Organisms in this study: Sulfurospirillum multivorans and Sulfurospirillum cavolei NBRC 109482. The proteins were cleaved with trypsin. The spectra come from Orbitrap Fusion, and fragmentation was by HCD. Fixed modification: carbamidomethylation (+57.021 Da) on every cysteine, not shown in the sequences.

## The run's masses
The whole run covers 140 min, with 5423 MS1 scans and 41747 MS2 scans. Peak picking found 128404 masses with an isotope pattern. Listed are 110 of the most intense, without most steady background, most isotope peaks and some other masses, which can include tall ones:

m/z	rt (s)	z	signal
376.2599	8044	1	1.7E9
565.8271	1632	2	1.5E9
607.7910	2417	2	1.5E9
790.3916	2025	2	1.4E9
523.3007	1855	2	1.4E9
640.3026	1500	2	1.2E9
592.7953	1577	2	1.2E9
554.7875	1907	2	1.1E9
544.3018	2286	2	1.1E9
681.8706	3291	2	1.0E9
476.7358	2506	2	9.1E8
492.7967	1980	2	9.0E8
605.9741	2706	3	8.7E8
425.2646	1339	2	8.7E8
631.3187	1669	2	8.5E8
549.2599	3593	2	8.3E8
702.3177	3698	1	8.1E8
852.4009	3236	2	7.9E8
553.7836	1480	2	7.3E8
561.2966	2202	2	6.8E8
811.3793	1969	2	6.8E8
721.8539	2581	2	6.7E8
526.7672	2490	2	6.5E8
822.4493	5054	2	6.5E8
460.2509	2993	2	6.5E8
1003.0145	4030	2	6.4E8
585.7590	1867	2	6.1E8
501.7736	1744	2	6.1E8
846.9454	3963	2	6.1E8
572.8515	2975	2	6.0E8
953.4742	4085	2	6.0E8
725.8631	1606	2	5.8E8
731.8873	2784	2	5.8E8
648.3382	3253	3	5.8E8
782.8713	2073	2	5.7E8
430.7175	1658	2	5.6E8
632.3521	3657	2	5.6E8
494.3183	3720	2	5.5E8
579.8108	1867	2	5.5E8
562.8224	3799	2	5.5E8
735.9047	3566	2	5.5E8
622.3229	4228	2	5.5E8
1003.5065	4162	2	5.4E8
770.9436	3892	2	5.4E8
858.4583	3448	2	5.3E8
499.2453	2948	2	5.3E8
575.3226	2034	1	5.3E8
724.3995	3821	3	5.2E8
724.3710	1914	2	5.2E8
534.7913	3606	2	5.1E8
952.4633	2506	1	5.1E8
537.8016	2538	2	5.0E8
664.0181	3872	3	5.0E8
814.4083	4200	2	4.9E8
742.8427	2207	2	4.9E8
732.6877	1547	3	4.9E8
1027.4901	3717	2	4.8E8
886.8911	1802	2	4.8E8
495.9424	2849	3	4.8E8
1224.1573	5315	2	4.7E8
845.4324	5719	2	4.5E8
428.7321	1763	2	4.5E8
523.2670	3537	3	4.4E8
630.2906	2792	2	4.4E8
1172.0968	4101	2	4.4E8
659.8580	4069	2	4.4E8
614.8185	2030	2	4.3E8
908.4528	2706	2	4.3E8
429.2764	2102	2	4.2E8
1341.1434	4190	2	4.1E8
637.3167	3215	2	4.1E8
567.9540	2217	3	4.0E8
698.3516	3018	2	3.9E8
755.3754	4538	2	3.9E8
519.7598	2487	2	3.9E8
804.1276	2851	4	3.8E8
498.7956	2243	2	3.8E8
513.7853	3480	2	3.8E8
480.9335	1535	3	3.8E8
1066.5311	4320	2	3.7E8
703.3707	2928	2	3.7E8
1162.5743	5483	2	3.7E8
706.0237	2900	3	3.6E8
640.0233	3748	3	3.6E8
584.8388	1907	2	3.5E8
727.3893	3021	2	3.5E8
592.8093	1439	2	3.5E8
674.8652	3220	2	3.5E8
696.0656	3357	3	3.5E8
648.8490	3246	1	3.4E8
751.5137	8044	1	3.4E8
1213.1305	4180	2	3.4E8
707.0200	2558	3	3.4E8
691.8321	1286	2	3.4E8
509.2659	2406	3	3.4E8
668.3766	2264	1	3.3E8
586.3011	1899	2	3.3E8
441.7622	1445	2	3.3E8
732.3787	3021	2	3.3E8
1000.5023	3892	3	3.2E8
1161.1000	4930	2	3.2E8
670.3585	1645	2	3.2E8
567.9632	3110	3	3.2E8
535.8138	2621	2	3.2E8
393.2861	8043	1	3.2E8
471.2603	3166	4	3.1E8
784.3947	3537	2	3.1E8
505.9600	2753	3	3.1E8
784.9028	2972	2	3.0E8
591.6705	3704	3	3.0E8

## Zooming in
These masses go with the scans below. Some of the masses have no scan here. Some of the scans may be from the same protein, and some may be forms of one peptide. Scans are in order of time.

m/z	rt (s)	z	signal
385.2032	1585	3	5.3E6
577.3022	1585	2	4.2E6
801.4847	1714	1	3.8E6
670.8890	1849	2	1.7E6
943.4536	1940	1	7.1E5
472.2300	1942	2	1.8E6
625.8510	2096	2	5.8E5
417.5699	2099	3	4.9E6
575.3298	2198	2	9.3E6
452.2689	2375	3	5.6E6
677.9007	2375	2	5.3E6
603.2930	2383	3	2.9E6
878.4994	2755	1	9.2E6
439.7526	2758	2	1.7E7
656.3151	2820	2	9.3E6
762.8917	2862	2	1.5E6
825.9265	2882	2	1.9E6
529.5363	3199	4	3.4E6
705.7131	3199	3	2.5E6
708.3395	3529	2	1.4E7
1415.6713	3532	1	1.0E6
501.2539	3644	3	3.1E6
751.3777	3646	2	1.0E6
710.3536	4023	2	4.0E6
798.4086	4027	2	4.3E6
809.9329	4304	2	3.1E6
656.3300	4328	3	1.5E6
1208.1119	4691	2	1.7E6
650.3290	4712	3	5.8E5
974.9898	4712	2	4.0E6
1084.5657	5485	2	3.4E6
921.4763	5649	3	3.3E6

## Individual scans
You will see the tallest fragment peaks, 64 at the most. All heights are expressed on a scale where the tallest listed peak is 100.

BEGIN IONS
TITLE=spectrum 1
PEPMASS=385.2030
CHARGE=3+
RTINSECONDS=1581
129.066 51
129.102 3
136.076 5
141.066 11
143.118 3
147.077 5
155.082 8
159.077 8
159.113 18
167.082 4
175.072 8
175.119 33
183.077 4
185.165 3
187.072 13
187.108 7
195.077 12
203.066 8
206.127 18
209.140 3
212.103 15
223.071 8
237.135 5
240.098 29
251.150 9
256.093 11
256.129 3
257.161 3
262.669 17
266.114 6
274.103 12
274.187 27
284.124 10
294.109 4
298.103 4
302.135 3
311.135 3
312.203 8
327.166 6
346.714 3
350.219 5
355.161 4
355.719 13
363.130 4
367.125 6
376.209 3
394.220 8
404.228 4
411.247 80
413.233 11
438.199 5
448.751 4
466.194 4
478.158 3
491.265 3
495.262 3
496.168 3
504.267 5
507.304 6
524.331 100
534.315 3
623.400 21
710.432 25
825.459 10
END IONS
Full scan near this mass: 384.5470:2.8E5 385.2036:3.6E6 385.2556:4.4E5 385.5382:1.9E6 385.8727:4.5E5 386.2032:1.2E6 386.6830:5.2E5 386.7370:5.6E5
Peptide call: EQADSVLHVR (99%)
From: Lipopolysaccharide-assembly protein LptE (lptE, A0AA86AN31)
Fragment matches: 159.077 -> int. AD-CO, 159.113 -> int. SV-CO, 175.072 -> int. DS-CO, 175.119 -> y1+, 187.072 -> int. AD, 187.108 -> int. SV, 203.066 -> int. DS, 206.127 -> y3++, 209.140 -> int. HV-CO, 237.135 -> int. HV, 240.098 -> b2-H2O+, 251.150 -> int. LH, 256.093 -> int. ADS-H2O, 257.161 -> y2-NH3+, 262.669 -> y4++, 274.103 -> int. ADS, 274.187 -> y2+, 284.124 -> int. DSV-H2O, 302.135 -> int. DSV, 311.135 -> b3-H2O+, 312.203 -> y5++, 346.714 -> y6-H2O++, 350.219 -> int. VLH, 355.719 -> y6++, 394.220 -> y3-NH3+, 404.228 -> y7-H2O++, 411.247 -> y3+, 413.233 -> y7++, 448.751 -> y8++, 504.267 -> y9-NH3++, 507.304 -> y4-NH3+, 524.331 -> y4+, 623.400 -> y5+, 710.432 -> y6+, 825.459 -> y7+

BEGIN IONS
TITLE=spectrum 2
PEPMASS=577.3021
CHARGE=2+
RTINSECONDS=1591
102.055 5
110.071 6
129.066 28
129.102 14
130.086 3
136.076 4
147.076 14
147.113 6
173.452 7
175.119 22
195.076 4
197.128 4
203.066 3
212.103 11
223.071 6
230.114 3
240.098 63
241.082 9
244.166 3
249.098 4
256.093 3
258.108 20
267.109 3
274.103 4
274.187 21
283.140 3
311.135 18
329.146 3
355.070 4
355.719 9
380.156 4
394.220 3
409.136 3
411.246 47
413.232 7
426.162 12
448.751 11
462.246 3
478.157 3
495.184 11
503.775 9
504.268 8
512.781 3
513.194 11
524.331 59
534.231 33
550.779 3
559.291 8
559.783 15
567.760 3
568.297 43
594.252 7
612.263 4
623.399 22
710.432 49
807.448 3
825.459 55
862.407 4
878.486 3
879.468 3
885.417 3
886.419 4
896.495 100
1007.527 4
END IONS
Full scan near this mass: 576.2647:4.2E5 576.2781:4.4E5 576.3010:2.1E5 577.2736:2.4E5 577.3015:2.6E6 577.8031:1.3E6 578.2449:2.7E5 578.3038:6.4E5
Same neutral mass as scan 1, at another charge and at about the same time. The peaks in common include that scan's y3+, y4+, y5+, y6+, y6++, y7+, y7++ and y8++.
Peptide call: EQADSVLHVR (99%)
From: Lipopolysaccharide-assembly protein LptE (lptE, A0AA86AN31)
Fragment matches: 102.055 -> a1+, 110.071 -> imm(H), 175.119 -> y1+, 203.066 -> int. DS, 230.114 -> a2+, 240.098 -> b2-H2O+, 241.082 -> b2-NH3+, 256.093 -> int. ADS-H2O, 258.108 -> b2+, 274.103 -> int. ADS, 274.187 -> y2+, 311.135 -> b3-H2O+, 329.146 -> b3+, 355.719 -> y6++, 394.220 -> y3-NH3+, 411.246 -> y3+, 413.232 -> y7++, 426.162 -> b4-H2O+, 448.751 -> y8++, 503.775 -> y9-H2O++, 504.268 -> y9-NH3++, 512.781 -> y9++, 513.194 -> b5-H2O+, 524.331 -> y4+, 568.297 -> prec-H2O++, 612.263 -> b6-H2O+, 623.399 -> y5+, 710.432 -> y6+, 807.448 -> y7-H2O+, 825.459 -> y7+, 862.407 -> b8-H2O+, 878.486 -> y8-H2O+, 879.468 -> y8-NH3+, 896.495 -> y8+, 1007.527 -> y9-NH3+

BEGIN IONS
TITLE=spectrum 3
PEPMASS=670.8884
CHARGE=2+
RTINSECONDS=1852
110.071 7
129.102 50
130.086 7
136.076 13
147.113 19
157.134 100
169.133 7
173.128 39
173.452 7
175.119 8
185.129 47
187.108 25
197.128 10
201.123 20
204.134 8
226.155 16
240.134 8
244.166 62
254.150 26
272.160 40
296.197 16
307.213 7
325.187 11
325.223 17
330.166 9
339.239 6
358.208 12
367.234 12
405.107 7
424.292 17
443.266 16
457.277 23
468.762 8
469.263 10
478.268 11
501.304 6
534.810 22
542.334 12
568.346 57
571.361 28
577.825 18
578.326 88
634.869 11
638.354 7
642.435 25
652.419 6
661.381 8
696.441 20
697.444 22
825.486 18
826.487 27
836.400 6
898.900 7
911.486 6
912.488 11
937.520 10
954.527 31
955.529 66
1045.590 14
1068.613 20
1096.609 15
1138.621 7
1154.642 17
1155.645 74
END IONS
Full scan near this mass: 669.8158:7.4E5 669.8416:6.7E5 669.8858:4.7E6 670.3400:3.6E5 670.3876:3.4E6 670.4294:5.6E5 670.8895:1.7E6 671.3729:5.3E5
Peptide call: AISIEEKPLNPK with an M+2 precursor (99%)
From: Glucose-1-phosphate thymidylyltransferase (rfbA1, A0AA86AQ47)
Fragment matches: 129.102 -> y1-H2O+, 130.086 -> y1-NH3+, 147.113 -> y1+, 157.134 -> a2+, 185.129 -> b2+, 226.155 -> y2-H2O+, 244.166 -> y2+, 254.150 -> b3-H2O+, 272.160 -> b3+, 325.187 -> int. PLN, 330.166 -> int. SIE, 339.239 -> int. KPL, 358.208 -> y3+, 367.234 -> b4-H2O+, 468.762 -> y8-H2O++, 469.263 -> y8-H2O++ iso1, 568.346 -> y5+, 577.825 -> y10++, 578.326 -> y10++ iso1, 696.441 -> y6+, 697.444 -> y6+ iso1, 825.486 -> y7+, 826.487 -> y7+ iso1, 954.527 -> y8+, 955.529 -> y8+ iso1, 1154.642 -> y10+, 1155.645 -> y10+ iso1

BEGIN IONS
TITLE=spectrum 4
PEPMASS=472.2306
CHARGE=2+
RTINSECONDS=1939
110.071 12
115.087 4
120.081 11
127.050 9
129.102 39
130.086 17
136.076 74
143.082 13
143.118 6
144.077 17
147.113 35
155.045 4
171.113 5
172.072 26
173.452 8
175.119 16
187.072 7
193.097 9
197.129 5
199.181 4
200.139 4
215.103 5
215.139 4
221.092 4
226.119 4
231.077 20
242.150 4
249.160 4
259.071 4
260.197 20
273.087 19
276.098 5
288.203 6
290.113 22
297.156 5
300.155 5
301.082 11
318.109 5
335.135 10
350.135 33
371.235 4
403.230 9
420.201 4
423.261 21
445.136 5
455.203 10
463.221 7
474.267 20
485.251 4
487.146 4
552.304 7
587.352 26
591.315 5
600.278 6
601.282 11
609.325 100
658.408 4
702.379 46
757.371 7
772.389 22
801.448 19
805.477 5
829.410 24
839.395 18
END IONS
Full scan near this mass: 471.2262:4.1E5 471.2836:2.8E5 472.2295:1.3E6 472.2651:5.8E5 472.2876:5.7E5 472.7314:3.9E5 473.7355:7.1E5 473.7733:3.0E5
Peptide call: NGYGEYLK (99%)
From: Glucose-1-phosphate thymidylyltransferase (rfbA1, A0AA86AQ47)
Fragment matches: 129.102 -> y1-H2O+, 130.086 -> y1-NH3+, 136.076 -> imm(Y), 144.077 -> a2+, 147.113 -> y1+, 155.045 -> b2-NH3+, 172.072 -> b2+, 187.072 -> int. GE, 193.097 -> int. GY-CO, 221.092 -> int. GY, 260.197 -> y2+, 318.109 -> b3-NH3+, 335.135 -> b3+, 350.135 -> int. YGE, 423.261 -> y3+, 463.221 -> prec-H2O++, 552.304 -> y4+, 591.315 -> y5-H2O+, 609.325 -> y5+, 772.389 -> y6+, 829.410 -> y7+

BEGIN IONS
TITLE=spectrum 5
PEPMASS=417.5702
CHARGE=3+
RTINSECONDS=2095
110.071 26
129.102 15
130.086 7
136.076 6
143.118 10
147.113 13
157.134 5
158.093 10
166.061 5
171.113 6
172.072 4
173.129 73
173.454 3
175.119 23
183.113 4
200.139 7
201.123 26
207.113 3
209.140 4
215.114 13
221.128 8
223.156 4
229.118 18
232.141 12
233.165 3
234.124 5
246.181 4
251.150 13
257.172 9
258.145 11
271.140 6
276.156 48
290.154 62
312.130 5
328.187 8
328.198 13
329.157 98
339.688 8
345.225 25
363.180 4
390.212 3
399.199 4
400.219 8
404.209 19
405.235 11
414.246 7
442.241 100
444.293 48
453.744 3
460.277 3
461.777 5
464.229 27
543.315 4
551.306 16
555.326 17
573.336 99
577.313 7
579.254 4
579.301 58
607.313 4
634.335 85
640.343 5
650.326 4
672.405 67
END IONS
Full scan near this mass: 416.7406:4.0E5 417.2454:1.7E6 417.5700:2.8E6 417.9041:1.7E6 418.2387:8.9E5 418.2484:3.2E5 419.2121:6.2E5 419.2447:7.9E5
Peptide call: RGDLHVEVLGR (99%)
From: Glucose-1-phosphate thymidylyltransferase (rfbA1, A0AA86AQ47)
Fragment matches: 110.071 -> imm(H), 143.118 -> int. LG-CO, 158.093 -> y1-NH3+, 171.113 -> int. LG, 175.119 -> y1+, 201.123 -> int. DL-CO, 215.114 -> y2-NH3+, 223.156 -> int. LH-CO, 229.118 -> int. DL, 232.141 -> y2+, 251.150 -> int. LH, 290.154 -> b5++, 312.130 -> b3-NH3+, 328.187 -> int. VEV, 328.198 -> y3-NH3+, 329.157 -> b3+, 339.688 -> b6++, 345.225 -> y3+, 404.209 -> b7++, 405.235 -> y7++, 414.246 -> a4+, 442.241 -> b4+, 444.293 -> y4+, 453.744 -> b8++, 461.777 -> y8++, 551.306 -> a5+, 555.326 -> y5-H2O+, 573.336 -> y5+, 579.301 -> b5+, 672.405 -> y6+

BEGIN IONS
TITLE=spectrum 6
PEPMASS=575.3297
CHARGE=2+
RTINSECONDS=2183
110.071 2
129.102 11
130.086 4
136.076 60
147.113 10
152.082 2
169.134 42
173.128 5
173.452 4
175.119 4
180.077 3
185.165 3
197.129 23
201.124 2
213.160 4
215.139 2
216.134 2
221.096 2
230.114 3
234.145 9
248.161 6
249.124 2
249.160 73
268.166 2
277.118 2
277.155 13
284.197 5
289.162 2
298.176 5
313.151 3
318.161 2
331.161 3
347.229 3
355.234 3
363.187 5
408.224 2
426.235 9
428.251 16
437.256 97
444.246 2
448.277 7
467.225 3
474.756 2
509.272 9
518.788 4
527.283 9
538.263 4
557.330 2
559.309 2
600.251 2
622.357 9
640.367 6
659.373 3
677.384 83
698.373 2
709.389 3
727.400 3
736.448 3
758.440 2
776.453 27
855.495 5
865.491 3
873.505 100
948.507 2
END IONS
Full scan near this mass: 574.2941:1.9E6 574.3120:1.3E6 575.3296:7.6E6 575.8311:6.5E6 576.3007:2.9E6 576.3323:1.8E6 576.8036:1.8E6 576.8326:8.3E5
Peptide call: LYPVTQTISK (99%)
From: Glucose-1-phosphate thymidylyltransferase (rfbA1, A0AA86AQ47)
Fragment matches: 129.102 -> y1-H2O+, 130.086 -> y1-NH3+, 136.076 -> imm(Y), 147.113 -> y1+, 169.134 -> int. PV-CO, 173.128 -> int. VT-CO, 197.129 -> int. PV, 201.124 -> int. VT, 215.139 -> int. TI, 216.134 -> y2-H2O+, 230.114 -> int. TQ, 234.145 -> y2+, 249.160 -> a2+, 277.155 -> b2+, 298.176 -> int. PVT, 313.151 -> int. TQT-H2O, 331.161 -> int. TQT, 347.229 -> y3+, 426.235 -> int. PVTQ, 428.251 -> y8-H2O++, 437.256 -> y8++, 444.246 -> int. TQTI, 448.277 -> y4+, 518.788 -> y9++, 527.283 -> int. PVTQT, 559.309 -> y5-NH3+, 640.367 -> int. PVTQTI, 659.373 -> y6-H2O+, 677.384 -> y6+, 758.440 -> y7-H2O+, 776.453 -> y7+, 855.495 -> y8-H2O+, 873.505 -> y8+

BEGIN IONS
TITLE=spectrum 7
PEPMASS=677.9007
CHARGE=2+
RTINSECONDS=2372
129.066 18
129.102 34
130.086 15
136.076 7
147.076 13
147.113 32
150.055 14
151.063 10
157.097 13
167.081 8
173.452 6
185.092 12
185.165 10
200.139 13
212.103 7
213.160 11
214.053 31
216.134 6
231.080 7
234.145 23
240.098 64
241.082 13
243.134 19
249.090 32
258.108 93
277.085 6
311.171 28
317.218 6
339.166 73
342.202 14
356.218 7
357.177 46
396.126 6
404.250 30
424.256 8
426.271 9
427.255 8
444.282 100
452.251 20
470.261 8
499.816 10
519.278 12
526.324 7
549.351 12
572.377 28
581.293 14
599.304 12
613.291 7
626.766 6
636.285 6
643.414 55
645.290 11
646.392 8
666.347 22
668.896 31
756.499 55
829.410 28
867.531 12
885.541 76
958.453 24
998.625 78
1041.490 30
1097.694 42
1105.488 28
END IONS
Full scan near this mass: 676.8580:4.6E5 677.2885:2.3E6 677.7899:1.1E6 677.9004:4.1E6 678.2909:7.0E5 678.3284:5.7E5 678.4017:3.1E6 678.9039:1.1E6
Peptide call: EQVLEIAKPLSK (99%)
From: Glucose-1-phosphate thymidylyltransferase (rfbA1, A0AA86AQ47)
Fragment matches: 129.102 -> y1-H2O+, 130.086 -> y1-NH3+, 147.113 -> y1+, 185.165 -> int. VL-CO, 200.139 -> int. AK, 213.160 -> int. VL, 216.134 -> y2-H2O+, 234.145 -> y2+, 240.098 -> b2-H2O+, 241.082 -> b2-NH3+, 243.134 -> int. LE, 258.108 -> b2+, 339.166 -> b3-H2O+, 342.202 -> int. VLE, 356.218 -> int. LEI, 357.177 -> b3+, 426.271 -> y4-H2O+, 427.255 -> y4-NH3+, 444.282 -> y4+, 452.251 -> b4-H2O+, 470.261 -> b4+, 499.816 -> y9++, 549.351 -> y10++, 572.377 -> y5+, 581.293 -> b5-H2O+, 599.304 -> b5+, 643.414 -> y6+, 668.896 -> prec-H2O++, 756.499 -> y7+, 867.531 -> y8-H2O+, 885.541 -> y8+, 998.625 -> y9+, 1097.694 -> y10+

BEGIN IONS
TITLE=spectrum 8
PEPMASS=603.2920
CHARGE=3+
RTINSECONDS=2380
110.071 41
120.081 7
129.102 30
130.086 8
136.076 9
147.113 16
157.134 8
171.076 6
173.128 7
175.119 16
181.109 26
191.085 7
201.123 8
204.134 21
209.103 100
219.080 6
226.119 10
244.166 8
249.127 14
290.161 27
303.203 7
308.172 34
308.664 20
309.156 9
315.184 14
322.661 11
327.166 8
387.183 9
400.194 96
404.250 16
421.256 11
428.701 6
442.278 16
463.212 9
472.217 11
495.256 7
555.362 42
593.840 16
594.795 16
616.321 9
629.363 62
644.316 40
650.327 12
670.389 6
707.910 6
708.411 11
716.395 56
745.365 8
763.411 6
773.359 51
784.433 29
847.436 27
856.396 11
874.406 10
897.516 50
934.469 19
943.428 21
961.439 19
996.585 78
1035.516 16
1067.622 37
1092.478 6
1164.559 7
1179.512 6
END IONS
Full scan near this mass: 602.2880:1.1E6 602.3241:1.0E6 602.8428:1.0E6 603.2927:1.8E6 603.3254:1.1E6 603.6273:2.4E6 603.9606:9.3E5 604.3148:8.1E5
Peptide call: DPQRFGVVEFDENQK (60%); alternatively none of these (40%)
From: Glucose-1-phosphate thymidylyltransferase (rfbA1, A0AA86AQ47), if the peptide is right
Fragment matches: 120.081 -> imm(F), 129.102 -> y1-H2O+, 130.086 -> y1-NH3+, 147.113 -> y1+, 249.127 -> b4++, 322.661 -> b5++, 616.321 -> a5+, 644.316 -> b5+, 1164.559 -> y10+
Probably co-isolated: HAVINDLPLGR (2+), giving 175.119 -> y1+, 209.103 -> b2+, 308.172 -> b3+, 421.256 -> b4+, 442.278 -> y4+, 555.362 -> y5+, 650.327 -> b6+, 670.389 -> y6+, 763.411 -> b7+, 784.433 -> y7+, 897.516 -> y8+, 996.585 -> y9+, 1067.622 -> y10+

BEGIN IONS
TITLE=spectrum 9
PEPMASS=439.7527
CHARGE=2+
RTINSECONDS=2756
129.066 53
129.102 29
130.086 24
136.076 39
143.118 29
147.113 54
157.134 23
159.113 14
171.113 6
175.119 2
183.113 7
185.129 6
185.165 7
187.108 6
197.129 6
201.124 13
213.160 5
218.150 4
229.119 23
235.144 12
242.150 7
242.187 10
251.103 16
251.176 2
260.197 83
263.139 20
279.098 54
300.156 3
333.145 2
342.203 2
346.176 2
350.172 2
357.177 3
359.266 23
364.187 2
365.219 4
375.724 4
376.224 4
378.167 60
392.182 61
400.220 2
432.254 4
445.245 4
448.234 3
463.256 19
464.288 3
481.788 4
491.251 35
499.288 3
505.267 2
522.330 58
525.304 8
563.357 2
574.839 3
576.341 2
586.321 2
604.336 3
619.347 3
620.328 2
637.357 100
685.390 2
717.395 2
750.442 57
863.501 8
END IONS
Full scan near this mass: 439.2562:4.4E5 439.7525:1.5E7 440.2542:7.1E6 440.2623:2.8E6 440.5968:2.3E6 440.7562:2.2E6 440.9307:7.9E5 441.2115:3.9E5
Peptide call: GALDYVIK (99%)
From: Citrate lyase acyl carrier protein (citD, A0AA86AMJ8)
Fragment matches: 129.066 -> b2+, 129.102 -> y1-H2O+, 130.086 -> y1-NH3+, 136.076 -> imm(Y), 147.113 -> y1+, 157.134 -> int. AL-CO, 185.129 -> int. AL, 185.165 -> int. VI-CO, 201.124 -> int. LD-CO, 213.160 -> int. VI, 229.119 -> int. LD, 235.144 -> int. YV-CO, 242.150 -> b3+, 242.187 -> y2-H2O+, 251.103 -> int. DY-CO, 260.197 -> y2+, 263.139 -> int. YV, 279.098 -> int. DY, 300.156 -> int. ALD, 357.177 -> b4+, 359.266 -> y3+, 375.724 -> y6++, 376.224 -> int. YVI, 378.167 -> int. DYV, 392.182 -> int. LDY, 491.251 -> int. LDYV, 522.330 -> y4+, 619.347 -> y5-H2O+, 620.328 -> y5-NH3+, 637.357 -> y5+, 750.442 -> y6+
Probably co-isolated: GLVSVGDKVVFAK (3+), giving 171.113 -> b2+, 218.150 -> y2+, 365.219 -> y3+, 464.288 -> y4+, 563.357 -> y5+, 863.501 -> y8+

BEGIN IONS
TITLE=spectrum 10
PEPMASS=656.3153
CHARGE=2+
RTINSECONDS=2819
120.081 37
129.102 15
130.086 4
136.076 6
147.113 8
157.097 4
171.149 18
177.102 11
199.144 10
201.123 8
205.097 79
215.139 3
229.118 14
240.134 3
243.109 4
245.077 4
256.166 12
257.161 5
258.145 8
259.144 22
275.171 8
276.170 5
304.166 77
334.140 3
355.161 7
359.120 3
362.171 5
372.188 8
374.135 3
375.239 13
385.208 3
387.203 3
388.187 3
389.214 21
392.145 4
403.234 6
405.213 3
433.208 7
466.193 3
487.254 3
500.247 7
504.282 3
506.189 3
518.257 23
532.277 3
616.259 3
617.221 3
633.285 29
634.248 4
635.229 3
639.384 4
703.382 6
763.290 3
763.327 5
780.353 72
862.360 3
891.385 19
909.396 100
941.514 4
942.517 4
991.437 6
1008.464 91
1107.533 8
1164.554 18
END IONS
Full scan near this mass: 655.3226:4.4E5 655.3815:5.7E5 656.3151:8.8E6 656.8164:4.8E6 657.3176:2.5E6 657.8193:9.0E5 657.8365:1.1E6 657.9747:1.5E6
Peptide call: FGVVEFDENQK (99%)
From: Glucose-1-phosphate thymidylyltransferase (rfbA1, A0AA86AQ47)
Fragment matches: 120.081 -> imm(F), 129.102 -> y1-H2O+, 130.086 -> y1-NH3+, 147.113 -> y1+, 157.097 -> int. GV, 171.149 -> int. VV-CO, 177.102 -> a2+, 199.144 -> int. VV, 201.123 -> int. VE-CO, 205.097 -> b2+, 229.118 -> int. VE, 243.109 -> int. NQ, 245.077 -> int. DE, 256.166 -> int. GVV, 257.161 -> y2-H2O+, 258.145 -> y2-NH3+, 275.171 -> y2+, 276.170 -> a3+, 304.166 -> b3+, 359.120 -> int. DEN, 372.188 -> y3-NH3+, 374.135 -> int. EFD-H2O, 375.239 -> a4+, 385.208 -> int. GVVE, 389.214 -> y3+, 392.145 -> int. EFD, 403.234 -> b4+, 500.247 -> y4-H2O+, 504.282 -> a5+, 506.189 -> int. FDEN, 518.257 -> y4+, 532.277 -> b5+, 616.259 -> y5-NH3+, 633.285 -> y5+, 763.327 -> y6-NH3+, 780.353 -> y6+, 891.385 -> y7-H2O+, 909.396 -> y7+, 991.437 -> y8-NH3+, 1008.464 -> y8+, 1107.533 -> y9+, 1164.554 -> y10+

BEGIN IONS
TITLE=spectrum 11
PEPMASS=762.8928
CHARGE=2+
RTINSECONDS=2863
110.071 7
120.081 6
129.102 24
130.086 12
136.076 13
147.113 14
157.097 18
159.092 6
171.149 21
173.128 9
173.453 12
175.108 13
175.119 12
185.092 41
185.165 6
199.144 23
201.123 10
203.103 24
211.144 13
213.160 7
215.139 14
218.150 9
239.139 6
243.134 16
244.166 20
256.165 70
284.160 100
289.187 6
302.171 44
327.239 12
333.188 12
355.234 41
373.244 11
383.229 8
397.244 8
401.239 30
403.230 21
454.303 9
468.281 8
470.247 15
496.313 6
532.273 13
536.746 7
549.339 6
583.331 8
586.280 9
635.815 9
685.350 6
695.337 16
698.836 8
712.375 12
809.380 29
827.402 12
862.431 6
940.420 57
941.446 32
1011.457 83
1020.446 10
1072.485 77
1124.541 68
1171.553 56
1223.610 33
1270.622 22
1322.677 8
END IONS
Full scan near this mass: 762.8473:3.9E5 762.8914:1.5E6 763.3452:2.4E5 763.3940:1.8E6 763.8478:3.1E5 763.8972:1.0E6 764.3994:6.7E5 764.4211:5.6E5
Peptide call: TTVVLAMNYENAAK (99%)
From: Lipopolysaccharide-assembly protein LptE (lptE, A0AA86AN31)
Fragment matches: 129.102 -> y1-H2O+, 130.086 -> y1-NH3+, 136.076 -> imm(Y), 147.113 -> y1+, 171.149 -> int. VV-CO, 175.108 -> a2+, 185.092 -> b2-H2O+, 185.165 -> int. VL-CO, 199.144 -> int. VV, 201.123 -> y2-NH3+, 203.103 -> b2+, 213.160 -> int. VL, 218.150 -> y2+, 284.160 -> b3-H2O+, 289.187 -> y3+, 302.171 -> b3+, 373.244 -> a4+, 383.229 -> b4-H2O+, 401.239 -> b4+, 403.230 -> y4+, 496.313 -> b5-H2O+, 532.273 -> y5+, 695.337 -> y6+, 809.380 -> y7+, 940.420 -> y8+, 1011.457 -> y9+, 1124.541 -> y10+, 1223.610 -> y11+, 1322.677 -> y12+

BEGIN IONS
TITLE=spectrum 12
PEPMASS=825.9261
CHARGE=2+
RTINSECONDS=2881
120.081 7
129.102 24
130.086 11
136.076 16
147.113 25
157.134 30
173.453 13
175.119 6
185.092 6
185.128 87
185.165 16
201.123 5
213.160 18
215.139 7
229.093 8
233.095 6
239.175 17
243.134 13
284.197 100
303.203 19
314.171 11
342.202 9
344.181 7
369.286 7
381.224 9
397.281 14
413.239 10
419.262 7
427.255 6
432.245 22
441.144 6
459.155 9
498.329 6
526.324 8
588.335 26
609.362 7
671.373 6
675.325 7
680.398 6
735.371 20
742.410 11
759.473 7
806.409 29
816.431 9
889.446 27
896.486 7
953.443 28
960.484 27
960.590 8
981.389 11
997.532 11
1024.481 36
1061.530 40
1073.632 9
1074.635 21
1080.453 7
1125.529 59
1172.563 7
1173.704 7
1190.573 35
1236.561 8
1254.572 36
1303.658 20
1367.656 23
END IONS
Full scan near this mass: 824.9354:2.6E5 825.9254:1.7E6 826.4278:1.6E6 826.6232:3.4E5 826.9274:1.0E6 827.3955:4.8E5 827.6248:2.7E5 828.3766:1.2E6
Peptide call: ALVLETAM(ox)AM(ox)GVEGVK (99%)
From: Citrate lyase acyl carrier protein (citD, A0AA86AMJ8)
Fragment matches: 129.102 -> y1-H2O+, 130.086 -> y1-NH3+, 147.113 -> y1+, 157.134 -> a2+, 185.128 -> b2+, 185.165 -> int. LV-CO, 213.160 -> int. LV, 215.139 -> int. LE-CO, 243.134 -> int. LE, 284.197 -> b3+, 303.203 -> y3+, 342.202 -> int. VLE, 344.181 -> int. LET, 369.286 -> a4+, 397.281 -> b4+, 432.245 -> y4+, 498.329 -> a5+, 526.324 -> b5+, 588.335 -> y6+, 609.362 -> b6-H2O+, 671.373 -> y7-CH4SO+, 675.325 -> y13-H2O++, 680.398 -> b7-H2O+, 735.371 -> y7+, 742.410 -> y8-CH4SO+, 806.409 -> y8+, 889.446 -> y9-CH4SO+, 953.443 -> y9+, 960.484 -> y10-CH4SO+, 1024.481 -> y10+, 1061.530 -> y11-CH4SO+, 1125.529 -> y11+, 1190.573 -> y12-CH4SO+, 1236.561 -> y12-H2O+, 1254.572 -> y12+, 1303.658 -> y13-CH4SO+, 1367.656 -> y13+

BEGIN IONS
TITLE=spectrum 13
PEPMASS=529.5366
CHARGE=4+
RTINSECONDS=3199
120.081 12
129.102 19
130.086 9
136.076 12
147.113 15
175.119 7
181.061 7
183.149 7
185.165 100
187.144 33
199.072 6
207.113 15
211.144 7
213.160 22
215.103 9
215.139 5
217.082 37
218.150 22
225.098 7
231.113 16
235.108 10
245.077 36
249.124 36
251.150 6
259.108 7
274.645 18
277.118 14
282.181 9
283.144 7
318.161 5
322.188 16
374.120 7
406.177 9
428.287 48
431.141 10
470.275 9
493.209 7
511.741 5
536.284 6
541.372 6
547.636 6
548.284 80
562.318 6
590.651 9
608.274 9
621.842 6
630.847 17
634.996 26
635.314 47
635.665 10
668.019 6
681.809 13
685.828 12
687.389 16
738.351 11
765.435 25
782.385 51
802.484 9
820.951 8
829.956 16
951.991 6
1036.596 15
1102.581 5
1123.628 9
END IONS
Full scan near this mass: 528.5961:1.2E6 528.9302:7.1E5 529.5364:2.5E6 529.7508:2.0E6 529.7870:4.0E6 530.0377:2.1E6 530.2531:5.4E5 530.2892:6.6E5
Peptide call: LVDEEGVIHSPHNFIPIAK (99%)
From: Diguanylate cyclase (SMUL_0449, A0AA86DYT2)
Fragment matches: 120.081 -> imm(F), 129.102 -> y1-H2O+, 130.086 -> y1-NH3+, 147.113 -> y1+, 185.165 -> a2+, 213.160 -> b2+, 218.150 -> y2+, 282.181 -> int. PIA, 374.120 -> int. DEE, 428.287 -> y4+, 431.141 -> int. DEEG, 470.275 -> y8++, 541.372 -> y5+, 562.318 -> y10++, 621.842 -> y11-H2O++, 630.847 -> y11++, 634.996 -> y17+++, 668.019 -> y18+++, 687.389 -> y12++, 765.435 -> y14++, 802.484 -> y7+, 820.951 -> y15-H2O++, 829.956 -> y15++, 951.991 -> y17++, 1036.596 -> y9+, 1123.628 -> y10+
Probably co-isolated: EFFSPEFR (2+), giving 175.119 -> y1+, 277.118 -> b2+, 322.188 -> y2+, 548.284 -> y4+, 608.274 -> b5+, 635.314 -> y5+, 782.385 -> y6+

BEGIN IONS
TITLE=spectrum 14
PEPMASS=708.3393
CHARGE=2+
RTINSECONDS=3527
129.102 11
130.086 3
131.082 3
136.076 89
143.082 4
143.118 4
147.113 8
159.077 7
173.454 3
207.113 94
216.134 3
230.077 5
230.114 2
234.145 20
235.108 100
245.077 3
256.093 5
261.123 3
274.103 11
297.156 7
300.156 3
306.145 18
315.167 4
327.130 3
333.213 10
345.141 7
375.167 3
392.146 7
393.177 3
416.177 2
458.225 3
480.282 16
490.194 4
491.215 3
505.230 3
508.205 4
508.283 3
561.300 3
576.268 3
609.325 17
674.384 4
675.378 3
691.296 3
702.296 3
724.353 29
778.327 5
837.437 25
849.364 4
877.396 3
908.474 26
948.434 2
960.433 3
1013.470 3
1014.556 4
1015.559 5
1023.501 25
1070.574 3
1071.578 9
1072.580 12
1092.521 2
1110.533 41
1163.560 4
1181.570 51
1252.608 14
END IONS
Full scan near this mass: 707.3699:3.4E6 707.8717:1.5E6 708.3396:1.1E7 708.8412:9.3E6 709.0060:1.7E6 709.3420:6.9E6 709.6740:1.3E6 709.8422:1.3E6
Peptide call: YAASDALDEFVSK (99%)
From: Lipopolysaccharide-assembly protein LptE (lptE, A0AA86AN31)
Fragment matches: 129.102 -> y1-H2O+, 130.086 -> y1-NH3+, 131.082 -> int. AS-CO, 136.076 -> imm(Y), 143.082 -> int. AA, 147.113 -> y1+, 159.077 -> int. AS, 207.113 -> a2+, 216.134 -> y2-H2O+, 230.114 -> int. AAS, 234.145 -> y2+, 235.108 -> b2+, 245.077 -> int. DE, 256.093 -> int. ASD-H2O, 274.103 -> int. ASD, 300.156 -> int. DAL, 306.145 -> b3+, 333.213 -> y3+, 345.141 -> int. AASD, 375.167 -> b4-H2O+, 392.146 -> int. DEF, 393.177 -> b4+, 480.282 -> y4+, 490.194 -> b5-H2O+, 491.215 -> int. DEFV, 505.230 -> int. LDEF, 508.205 -> b5+, 609.325 -> y5+, 724.353 -> y6+, 837.437 -> y7+, 908.474 -> y8+, 1023.501 -> y9+, 1092.521 -> y10-H2O+, 1110.533 -> y10+, 1163.560 -> y11-H2O+, 1181.570 -> y11+, 1252.608 -> y12+

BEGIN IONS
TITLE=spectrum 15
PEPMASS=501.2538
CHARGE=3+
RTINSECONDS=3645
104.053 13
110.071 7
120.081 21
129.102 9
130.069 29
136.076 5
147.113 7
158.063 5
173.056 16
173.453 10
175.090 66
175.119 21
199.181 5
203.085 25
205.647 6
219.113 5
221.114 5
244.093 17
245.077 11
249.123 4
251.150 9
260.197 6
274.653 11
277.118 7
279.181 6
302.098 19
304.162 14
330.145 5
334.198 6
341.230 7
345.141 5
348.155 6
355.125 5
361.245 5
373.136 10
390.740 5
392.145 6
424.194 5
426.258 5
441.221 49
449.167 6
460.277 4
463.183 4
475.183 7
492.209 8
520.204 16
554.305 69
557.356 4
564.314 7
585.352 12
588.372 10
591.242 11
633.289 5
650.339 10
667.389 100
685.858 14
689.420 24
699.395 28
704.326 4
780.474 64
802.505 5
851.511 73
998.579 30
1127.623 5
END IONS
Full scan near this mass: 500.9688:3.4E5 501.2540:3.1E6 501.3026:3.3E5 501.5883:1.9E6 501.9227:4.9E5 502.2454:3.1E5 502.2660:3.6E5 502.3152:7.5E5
Peptide call: MAGDEFAILLHER (99%)
From: Diguanylate cyclase (SMUL_0449, A0AA86DYT2)
Fragment matches: 104.053 -> imm(M), 110.071 -> imm(H), 120.081 -> imm(F), 173.056 -> int. GD, 175.090 -> a2+, 175.119 -> y1+, 203.085 -> b2+, 219.113 -> int. FA, 221.114 -> y3++, 244.093 -> int. AGD, 245.077 -> int. DE, 249.123 -> int. EF-CO, 251.150 -> int. LH, 277.118 -> int. EF, 302.098 -> int. GDE, 304.162 -> y2+, 330.145 -> int. EFA-H2O, 334.198 -> y5++, 348.155 -> int. EFA, 373.136 -> int. AGDE, 390.740 -> y6++, 392.145 -> int. DEF, 424.194 -> y3-NH3+, 426.258 -> y7++, 441.221 -> y3+, 449.167 -> int. GDEF, 463.183 -> int. DEFA, 554.305 -> y4+, 564.314 -> y9++, 650.339 -> y11++, 667.389 -> y5+, 685.858 -> y12++, 780.474 -> y6+, 851.511 -> y7+, 998.579 -> y8+, 1127.623 -> y9+

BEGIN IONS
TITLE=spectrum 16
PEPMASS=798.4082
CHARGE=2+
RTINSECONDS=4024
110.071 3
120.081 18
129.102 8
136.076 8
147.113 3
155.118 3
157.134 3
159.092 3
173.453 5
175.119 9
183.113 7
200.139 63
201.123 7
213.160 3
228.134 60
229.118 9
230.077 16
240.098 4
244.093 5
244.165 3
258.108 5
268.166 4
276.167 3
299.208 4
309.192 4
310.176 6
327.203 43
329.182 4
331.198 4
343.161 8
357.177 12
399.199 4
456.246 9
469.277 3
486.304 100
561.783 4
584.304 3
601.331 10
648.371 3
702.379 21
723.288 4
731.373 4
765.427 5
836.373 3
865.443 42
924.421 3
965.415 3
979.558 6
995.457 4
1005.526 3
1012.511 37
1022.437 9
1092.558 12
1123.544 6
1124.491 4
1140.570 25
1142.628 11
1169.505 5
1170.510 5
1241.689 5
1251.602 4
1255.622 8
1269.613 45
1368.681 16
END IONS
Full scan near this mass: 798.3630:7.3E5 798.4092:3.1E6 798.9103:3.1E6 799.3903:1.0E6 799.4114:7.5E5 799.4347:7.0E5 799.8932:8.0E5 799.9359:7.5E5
Peptide call: NLVEQFYTDPLTR (99%)
From: Diguanylate cyclase (SMUL_0449, A0AA86DYT2)
Fragment matches: 120.081 -> imm(F), 136.076 -> imm(Y), 175.119 -> y1+, 200.139 -> a2+, 201.123 -> int. VE-CO, 213.160 -> int. LV, 228.134 -> b2+, 229.118 -> int. VE, 240.098 -> int. EQ-H2O, 258.108 -> int. EQ, 276.167 -> y2+, 299.208 -> a3+, 309.192 -> b3-H2O+, 310.176 -> b3-NH3+, 327.203 -> b3+, 357.177 -> int. VEQ, 456.246 -> b4+, 469.277 -> y4-NH3+, 486.304 -> y4+, 561.783 -> y9-H2O++, 584.304 -> b5+, 601.331 -> y5+, 702.379 -> y6+, 731.373 -> b6+, 865.443 -> y7+, 1012.511 -> y8+, 1123.544 -> y9-NH3+, 1140.570 -> y9+, 1251.602 -> y10-H2O+, 1269.613 -> y10+, 1368.681 -> y11+
Probably co-isolated: RFDCGSIEGFVEATNYFHDK (3+), giving 147.113 -> y1+, 399.199 -> y3+, 723.288 -> b6+, 836.373 -> b7+, 924.421 -> y7+, 965.415 -> b8+, 995.457 -> y8+, 1022.437 -> b9+, 1169.505 -> b10+

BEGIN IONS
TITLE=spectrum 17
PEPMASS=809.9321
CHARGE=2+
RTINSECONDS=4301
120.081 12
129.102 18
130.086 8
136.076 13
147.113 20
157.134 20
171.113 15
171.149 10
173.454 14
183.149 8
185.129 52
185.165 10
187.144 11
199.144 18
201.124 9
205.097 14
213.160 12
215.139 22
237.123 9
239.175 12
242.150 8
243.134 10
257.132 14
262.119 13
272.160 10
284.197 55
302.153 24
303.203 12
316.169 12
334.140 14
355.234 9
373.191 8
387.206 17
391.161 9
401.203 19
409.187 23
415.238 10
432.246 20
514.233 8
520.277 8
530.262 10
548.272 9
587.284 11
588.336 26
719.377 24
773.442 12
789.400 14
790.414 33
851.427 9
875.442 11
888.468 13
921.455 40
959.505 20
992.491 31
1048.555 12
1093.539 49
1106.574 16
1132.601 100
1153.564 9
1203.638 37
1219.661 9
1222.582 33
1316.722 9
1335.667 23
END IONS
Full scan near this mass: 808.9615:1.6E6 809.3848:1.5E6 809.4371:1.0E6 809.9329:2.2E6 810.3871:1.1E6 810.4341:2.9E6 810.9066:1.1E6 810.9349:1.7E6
Against scan 12, this peptide measures about 31.99 Da lighter. The peaks in common include that scan's b2+, b3+, y1+, y3+, y4+ and y6+. Moved by the same mass: that scan's y9+ to 921.455, y10+ to 992.491, y11+ to 1093.539, y12+ to 1222.582, y13+ to 1335.667.
Peptide call: ALVLETAMAMGVEGVK (99%)
From: Citrate lyase acyl carrier protein (citD, A0AA86AMJ8)
Fragment matches: 129.102 -> y1-H2O+, 130.086 -> y1-NH3+, 147.113 -> y1+, 157.134 -> a2+, 185.129 -> b2+, 284.197 -> b3+, 303.203 -> y3+, 432.246 -> y4+, 588.336 -> y6+, 719.377 -> y7+, 790.414 -> y8+, 921.455 -> y9+, 992.491 -> y10+, 1093.539 -> y11+, 1222.582 -> y12+, 1335.667 -> y13+

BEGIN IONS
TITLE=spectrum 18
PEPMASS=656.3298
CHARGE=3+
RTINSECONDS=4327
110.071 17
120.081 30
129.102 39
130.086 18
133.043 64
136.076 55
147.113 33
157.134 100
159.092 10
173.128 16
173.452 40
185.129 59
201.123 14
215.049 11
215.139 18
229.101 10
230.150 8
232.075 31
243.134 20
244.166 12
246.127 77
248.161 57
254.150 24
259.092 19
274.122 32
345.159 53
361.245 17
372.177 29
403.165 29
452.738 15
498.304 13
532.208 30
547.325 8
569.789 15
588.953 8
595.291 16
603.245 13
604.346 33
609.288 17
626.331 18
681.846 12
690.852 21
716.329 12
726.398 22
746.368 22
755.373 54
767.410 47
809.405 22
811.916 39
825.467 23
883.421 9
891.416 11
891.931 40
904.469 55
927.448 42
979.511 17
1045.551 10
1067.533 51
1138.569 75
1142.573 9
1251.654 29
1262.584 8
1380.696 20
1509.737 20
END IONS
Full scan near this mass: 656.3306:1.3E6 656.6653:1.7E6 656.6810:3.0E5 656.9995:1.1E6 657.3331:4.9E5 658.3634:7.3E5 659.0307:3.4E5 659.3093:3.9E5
Peptide call: IACLEEIAYHYGWITK (99%)
From: Glucose-1-phosphate thymidylyltransferase (rfbA1, A0AA86AQ47)
Fragment matches: 110.071 -> imm(H), 129.102 -> y1-H2O+, 130.086 -> y1-NH3+, 133.043 -> imm(C(cam)), 136.076 -> imm(Y), 147.113 -> y1+, 157.134 -> a2+, 159.092 -> imm(W), 185.129 -> b2+, 215.139 -> int. IT, 230.150 -> y2-H2O+, 232.075 -> int. AC, 243.134 -> int. LE, 246.127 -> int. CL-CO, 248.161 -> y2+, 259.092 -> int. EE, 274.122 -> int. CL, 345.159 -> b3+, 361.245 -> y3+, 372.177 -> int. LEE, 403.165 -> int. CLE, 452.738 -> y7++, 532.208 -> int. CLEE, 547.325 -> y4+, 569.789 -> y9++, 604.346 -> y5+, 626.331 -> y10++, 681.846 -> y11-H2O++, 690.852 -> y11++, 716.329 -> b6+, 746.368 -> y12-H2O++, 755.373 -> y12++, 767.410 -> y6+, 811.916 -> y13++, 883.421 -> y14-NH3++, 891.931 -> y14++, 904.469 -> y7+, 927.448 -> y15++, 1067.533 -> y8+, 1138.569 -> y9+, 1251.654 -> y10+, 1380.696 -> y11+, 1509.737 -> y12+

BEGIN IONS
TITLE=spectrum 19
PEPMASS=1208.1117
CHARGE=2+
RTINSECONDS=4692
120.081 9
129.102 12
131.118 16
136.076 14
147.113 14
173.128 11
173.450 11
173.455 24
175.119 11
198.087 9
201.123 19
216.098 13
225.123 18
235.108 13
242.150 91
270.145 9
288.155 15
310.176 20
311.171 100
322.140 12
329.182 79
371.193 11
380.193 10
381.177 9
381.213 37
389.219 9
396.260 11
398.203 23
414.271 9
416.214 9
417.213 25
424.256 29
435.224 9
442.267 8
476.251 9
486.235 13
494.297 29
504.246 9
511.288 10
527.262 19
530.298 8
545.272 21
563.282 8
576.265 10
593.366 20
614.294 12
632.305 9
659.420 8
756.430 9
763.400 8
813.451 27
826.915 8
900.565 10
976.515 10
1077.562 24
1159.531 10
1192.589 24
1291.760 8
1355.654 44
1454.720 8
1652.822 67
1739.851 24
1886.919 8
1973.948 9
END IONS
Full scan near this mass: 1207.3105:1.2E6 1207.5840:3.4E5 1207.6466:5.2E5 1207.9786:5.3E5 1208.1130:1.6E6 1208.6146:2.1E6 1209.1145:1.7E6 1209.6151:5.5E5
Peptide call: IQSISFSPTVYDTYGYVIAYK (99%)
From: Lipopolysaccharide-assembly protein LptE (lptE, A0AA86AN31)
Fragment matches: 120.081 -> imm(F), 129.102 -> y1-H2O+, 136.076 -> imm(Y), 147.113 -> y1+, 173.128 -> int. SI-CO, 198.087 -> int. QS-H2O, 201.123 -> int. SI, 216.098 -> int. QS, 225.123 -> b2-NH3+, 235.108 -> int. SF, 242.150 -> b2+, 270.145 -> int. SIS-H2O, 288.155 -> int. SIS, 310.176 -> y2+, 311.171 -> b3-H2O+, 322.140 -> int. SFS, 329.182 -> b3+, 381.213 -> y3+, 414.271 -> a4+, 416.214 -> int. QSIS, 424.256 -> b4-H2O+, 435.224 -> int. SISF, 442.267 -> b4+, 494.297 -> y4+, 511.288 -> b5-H2O+, 576.265 -> int. PTVYD, 593.366 -> y5+, 756.430 -> y6+, 763.400 -> b7+, 813.451 -> y7+, 826.915 -> y14++, 976.515 -> y8+, 1077.562 -> y9+, 1192.589 -> y10+, 1355.654 -> y11+, 1454.720 -> y12+, 1652.822 -> y14+, 1739.851 -> y15+, 1886.919 -> y16+, 1973.948 -> y17+

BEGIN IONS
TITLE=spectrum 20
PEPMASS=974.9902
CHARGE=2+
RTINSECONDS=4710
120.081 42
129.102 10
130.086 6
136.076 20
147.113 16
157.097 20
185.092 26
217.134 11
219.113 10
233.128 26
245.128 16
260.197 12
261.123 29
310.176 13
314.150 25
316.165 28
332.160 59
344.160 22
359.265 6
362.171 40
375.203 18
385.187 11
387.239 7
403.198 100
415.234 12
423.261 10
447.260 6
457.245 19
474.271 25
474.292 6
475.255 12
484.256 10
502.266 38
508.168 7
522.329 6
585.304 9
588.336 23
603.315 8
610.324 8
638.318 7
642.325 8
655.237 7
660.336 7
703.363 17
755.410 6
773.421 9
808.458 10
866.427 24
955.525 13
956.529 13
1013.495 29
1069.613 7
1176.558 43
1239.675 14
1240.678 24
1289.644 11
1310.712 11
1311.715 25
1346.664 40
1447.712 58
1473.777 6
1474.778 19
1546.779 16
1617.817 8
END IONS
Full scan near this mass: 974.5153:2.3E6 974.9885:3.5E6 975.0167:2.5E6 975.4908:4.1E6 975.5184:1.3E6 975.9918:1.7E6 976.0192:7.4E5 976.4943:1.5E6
Peptide call: SPFAVTGLYFYDNDVIK (99%)
From: Glucose-1-phosphate thymidylyltransferase (rfbA1, A0AA86AQ47)
Fragment matches: 120.081 -> imm(F), 129.102 -> y1-H2O+, 130.086 -> y1-NH3+, 136.076 -> imm(Y), 147.113 -> y1+, 157.097 -> a2+, 185.092 -> b2+, 217.134 -> int. PF-CO, 219.113 -> int. FA, 245.128 -> int. PF, 260.197 -> y2+, 314.150 -> b3-H2O+, 316.165 -> int. PFA, 332.160 -> b3+, 359.265 -> y3+, 375.203 -> a4+, 385.187 -> b4-H2O+, 403.198 -> b4+, 415.234 -> int. PFAV, 474.271 -> a5+, 474.292 -> y4+, 484.256 -> b5-H2O+, 502.266 -> b5+, 508.168 -> int. YDND, 585.304 -> b6-H2O+, 588.336 -> y5+, 603.315 -> b6+, 642.325 -> b7-H2O+, 660.336 -> b7+, 703.363 -> y6+, 755.410 -> b8-H2O+, 773.421 -> b8+, 866.427 -> y7+, 1013.495 -> y8+, 1176.558 -> y9+, 1289.644 -> y10+, 1346.664 -> y11+, 1447.712 -> y12+, 1546.779 -> y13+, 1617.817 -> y14+

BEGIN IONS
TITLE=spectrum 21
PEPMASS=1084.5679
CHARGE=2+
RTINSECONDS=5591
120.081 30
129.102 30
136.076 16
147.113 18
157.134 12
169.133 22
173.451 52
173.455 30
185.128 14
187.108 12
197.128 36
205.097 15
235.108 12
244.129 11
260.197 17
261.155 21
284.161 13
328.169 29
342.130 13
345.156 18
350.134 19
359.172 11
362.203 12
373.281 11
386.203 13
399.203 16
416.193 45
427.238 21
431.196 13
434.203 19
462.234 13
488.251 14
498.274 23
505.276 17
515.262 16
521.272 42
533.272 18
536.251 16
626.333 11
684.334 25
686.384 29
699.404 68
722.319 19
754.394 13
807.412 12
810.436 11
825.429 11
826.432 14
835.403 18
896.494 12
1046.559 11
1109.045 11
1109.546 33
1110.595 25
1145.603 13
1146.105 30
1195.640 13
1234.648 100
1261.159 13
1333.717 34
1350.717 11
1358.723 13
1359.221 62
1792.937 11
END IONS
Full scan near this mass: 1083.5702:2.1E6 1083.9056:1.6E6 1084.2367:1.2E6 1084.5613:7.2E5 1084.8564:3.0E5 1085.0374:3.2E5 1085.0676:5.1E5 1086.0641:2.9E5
Peptide call: AIMDFSGIVPYFQPIIDNK (90%)
From: Diguanylate cyclase (SMUL_0449, A0AA86DYT2)
Fragment matches: 120.081 -> imm(F), 129.102 -> y1-H2O+, 136.076 -> imm(Y), 147.113 -> y1+, 157.134 -> a2+, 185.128 -> b2+, 244.129 -> y2-NH3+, 261.155 -> y2+, 350.134 -> int. DFS, 431.196 -> b4+, 536.251 -> int. PYFQ, 699.404 -> y6+, 722.319 -> b7+, 807.412 -> a8+, 810.436 -> y7-NH3+, 835.403 -> b8+, 1234.648 -> y10+, 1333.717 -> y11+, 1792.937 -> b16+
Probably co-isolated: FGVSAAPVMVAGAGAAVAAEAVEEKTEFDVILK (3+), giving 205.097 -> b2+, 260.197 -> y2+, 373.281 -> y3+, 462.234 -> b5+, 533.272 -> b6+, 1350.717 -> y11+

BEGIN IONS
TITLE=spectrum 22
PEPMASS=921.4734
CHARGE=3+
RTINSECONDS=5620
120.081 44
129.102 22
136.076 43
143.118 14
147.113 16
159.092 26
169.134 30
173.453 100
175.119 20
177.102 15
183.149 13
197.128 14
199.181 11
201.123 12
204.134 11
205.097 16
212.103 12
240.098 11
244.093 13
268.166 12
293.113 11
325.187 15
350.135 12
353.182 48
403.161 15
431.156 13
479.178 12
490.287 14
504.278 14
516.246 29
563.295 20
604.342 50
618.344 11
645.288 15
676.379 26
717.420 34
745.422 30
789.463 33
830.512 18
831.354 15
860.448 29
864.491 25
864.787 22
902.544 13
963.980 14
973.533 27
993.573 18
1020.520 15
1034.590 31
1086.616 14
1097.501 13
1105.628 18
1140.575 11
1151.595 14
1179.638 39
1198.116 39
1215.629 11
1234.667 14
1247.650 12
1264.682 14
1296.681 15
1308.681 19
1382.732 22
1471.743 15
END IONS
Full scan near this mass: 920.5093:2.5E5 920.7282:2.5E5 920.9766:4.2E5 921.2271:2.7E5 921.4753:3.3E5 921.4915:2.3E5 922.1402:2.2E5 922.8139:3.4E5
Peptide call: GFAWLDTGTHESLLEAGLFVQTIEK (90%)
From: Glucose-1-phosphate thymidylyltransferase (rfbA1, A0AA86AQ47)
Fragment matches: 120.081 -> imm(F), 129.102 -> y1-H2O+, 147.113 -> y1+, 159.092 -> imm(W), 177.102 -> a2+, 205.097 -> b2+, 490.287 -> y4+, 618.344 -> y5+, 717.420 -> y6+, 864.491 -> y7+, 1034.590 -> y9+, 1105.628 -> y10+, 1234.667 -> y11+

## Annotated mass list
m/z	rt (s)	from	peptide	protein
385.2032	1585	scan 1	EQADSVLHVR	lptE
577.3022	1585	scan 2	EQADSVLHVR	lptE
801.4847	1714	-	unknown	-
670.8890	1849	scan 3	AISIEEKPLNPK with an M+2 precursor	rfbA1
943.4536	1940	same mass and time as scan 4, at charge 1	NGYGEYLK	rfbA1
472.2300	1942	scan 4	NGYGEYLK	rfbA1
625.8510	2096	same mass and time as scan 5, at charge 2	RGDLHVEVLGR	rfbA1
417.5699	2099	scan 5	RGDLHVEVLGR	rfbA1
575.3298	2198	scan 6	LYPVTQTISK	rfbA1
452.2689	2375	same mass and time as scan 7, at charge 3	EQVLEIAKPLSK	rfbA1
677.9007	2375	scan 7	EQVLEIAKPLSK	rfbA1
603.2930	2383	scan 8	DPQRFGVVEFDENQK (uncertain)	rfbA1, if the peptide is right
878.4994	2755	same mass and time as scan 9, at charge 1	GALDYVIK	citD
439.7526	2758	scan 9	GALDYVIK	citD
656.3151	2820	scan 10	FGVVEFDENQK	rfbA1
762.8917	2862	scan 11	TTVVLAMNYENAAK	lptE
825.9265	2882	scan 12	ALVLETAM(ox)AM(ox)GVEGVK	citD
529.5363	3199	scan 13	LVDEEGVIHSPHNFIPIAK	Diguanylate cyclase (A0AA86DYT2)
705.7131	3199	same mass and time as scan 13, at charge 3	LVDEEGVIHSPHNFIPIAK	Diguanylate cyclase (A0AA86DYT2)
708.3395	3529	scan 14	YAASDALDEFVSK	lptE
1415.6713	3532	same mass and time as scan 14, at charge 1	YAASDALDEFVSK	lptE
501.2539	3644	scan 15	MAGDEFAILLHER	Diguanylate cyclase (A0AA86DYT2)
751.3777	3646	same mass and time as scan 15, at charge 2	MAGDEFAILLHER	Diguanylate cyclase (A0AA86DYT2)
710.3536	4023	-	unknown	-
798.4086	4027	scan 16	NLVEQFYTDPLTR	Diguanylate cyclase (A0AA86DYT2)
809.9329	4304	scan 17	ALVLETAMAMGVEGVK	citD
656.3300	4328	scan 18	IACLEEIAYHYGWITK	rfbA1
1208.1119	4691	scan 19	IQSISFSPTVYDTYGYVIAYK	lptE
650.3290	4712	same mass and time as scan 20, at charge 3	SPFAVTGLYFYDNDVIK	rfbA1
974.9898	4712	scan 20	SPFAVTGLYFYDNDVIK	rfbA1
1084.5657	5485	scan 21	AIMDFSGIVPYFQPIIDNK	Diguanylate cyclase (A0AA86DYT2)
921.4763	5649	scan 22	GFAWLDTGTHESLLEAGLFVQTIEK	rfbA1

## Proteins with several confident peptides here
- Scans 1, 2, 11, 14 and 19: 4 peptides of Lipopolysaccharide-assembly protein LptE (lptE, A0AA86AN31). These scans cover residues 71-115 and 147-159 of its 171 residues.
- Scans 3, 4, 5, 6, 7, 10, 18, 20 and 22: 9 peptides of Glucose-1-phosphate thymidylyltransferase (rfbA1, A0AA86AQ47). These scans cover residues 14-23, 143-182, 207-242 and 248-283 of its 287 residues. Scan 8 may belong here too.
- Scans 9, 12 and 17: 2 peptides of Citrate lyase acyl carrier protein (citD, A0AA86AMJ8). These scans cover residues 48-63 and 70-77 of its 98 residues.
- Scans 13, 15, 16 and 21: 4 peptides of Diguanylate cyclase (SMUL_0449, A0AA86DYT2). These scans cover residues 28-40, 102-114, 204-222 and 235-253 of its 434 residues.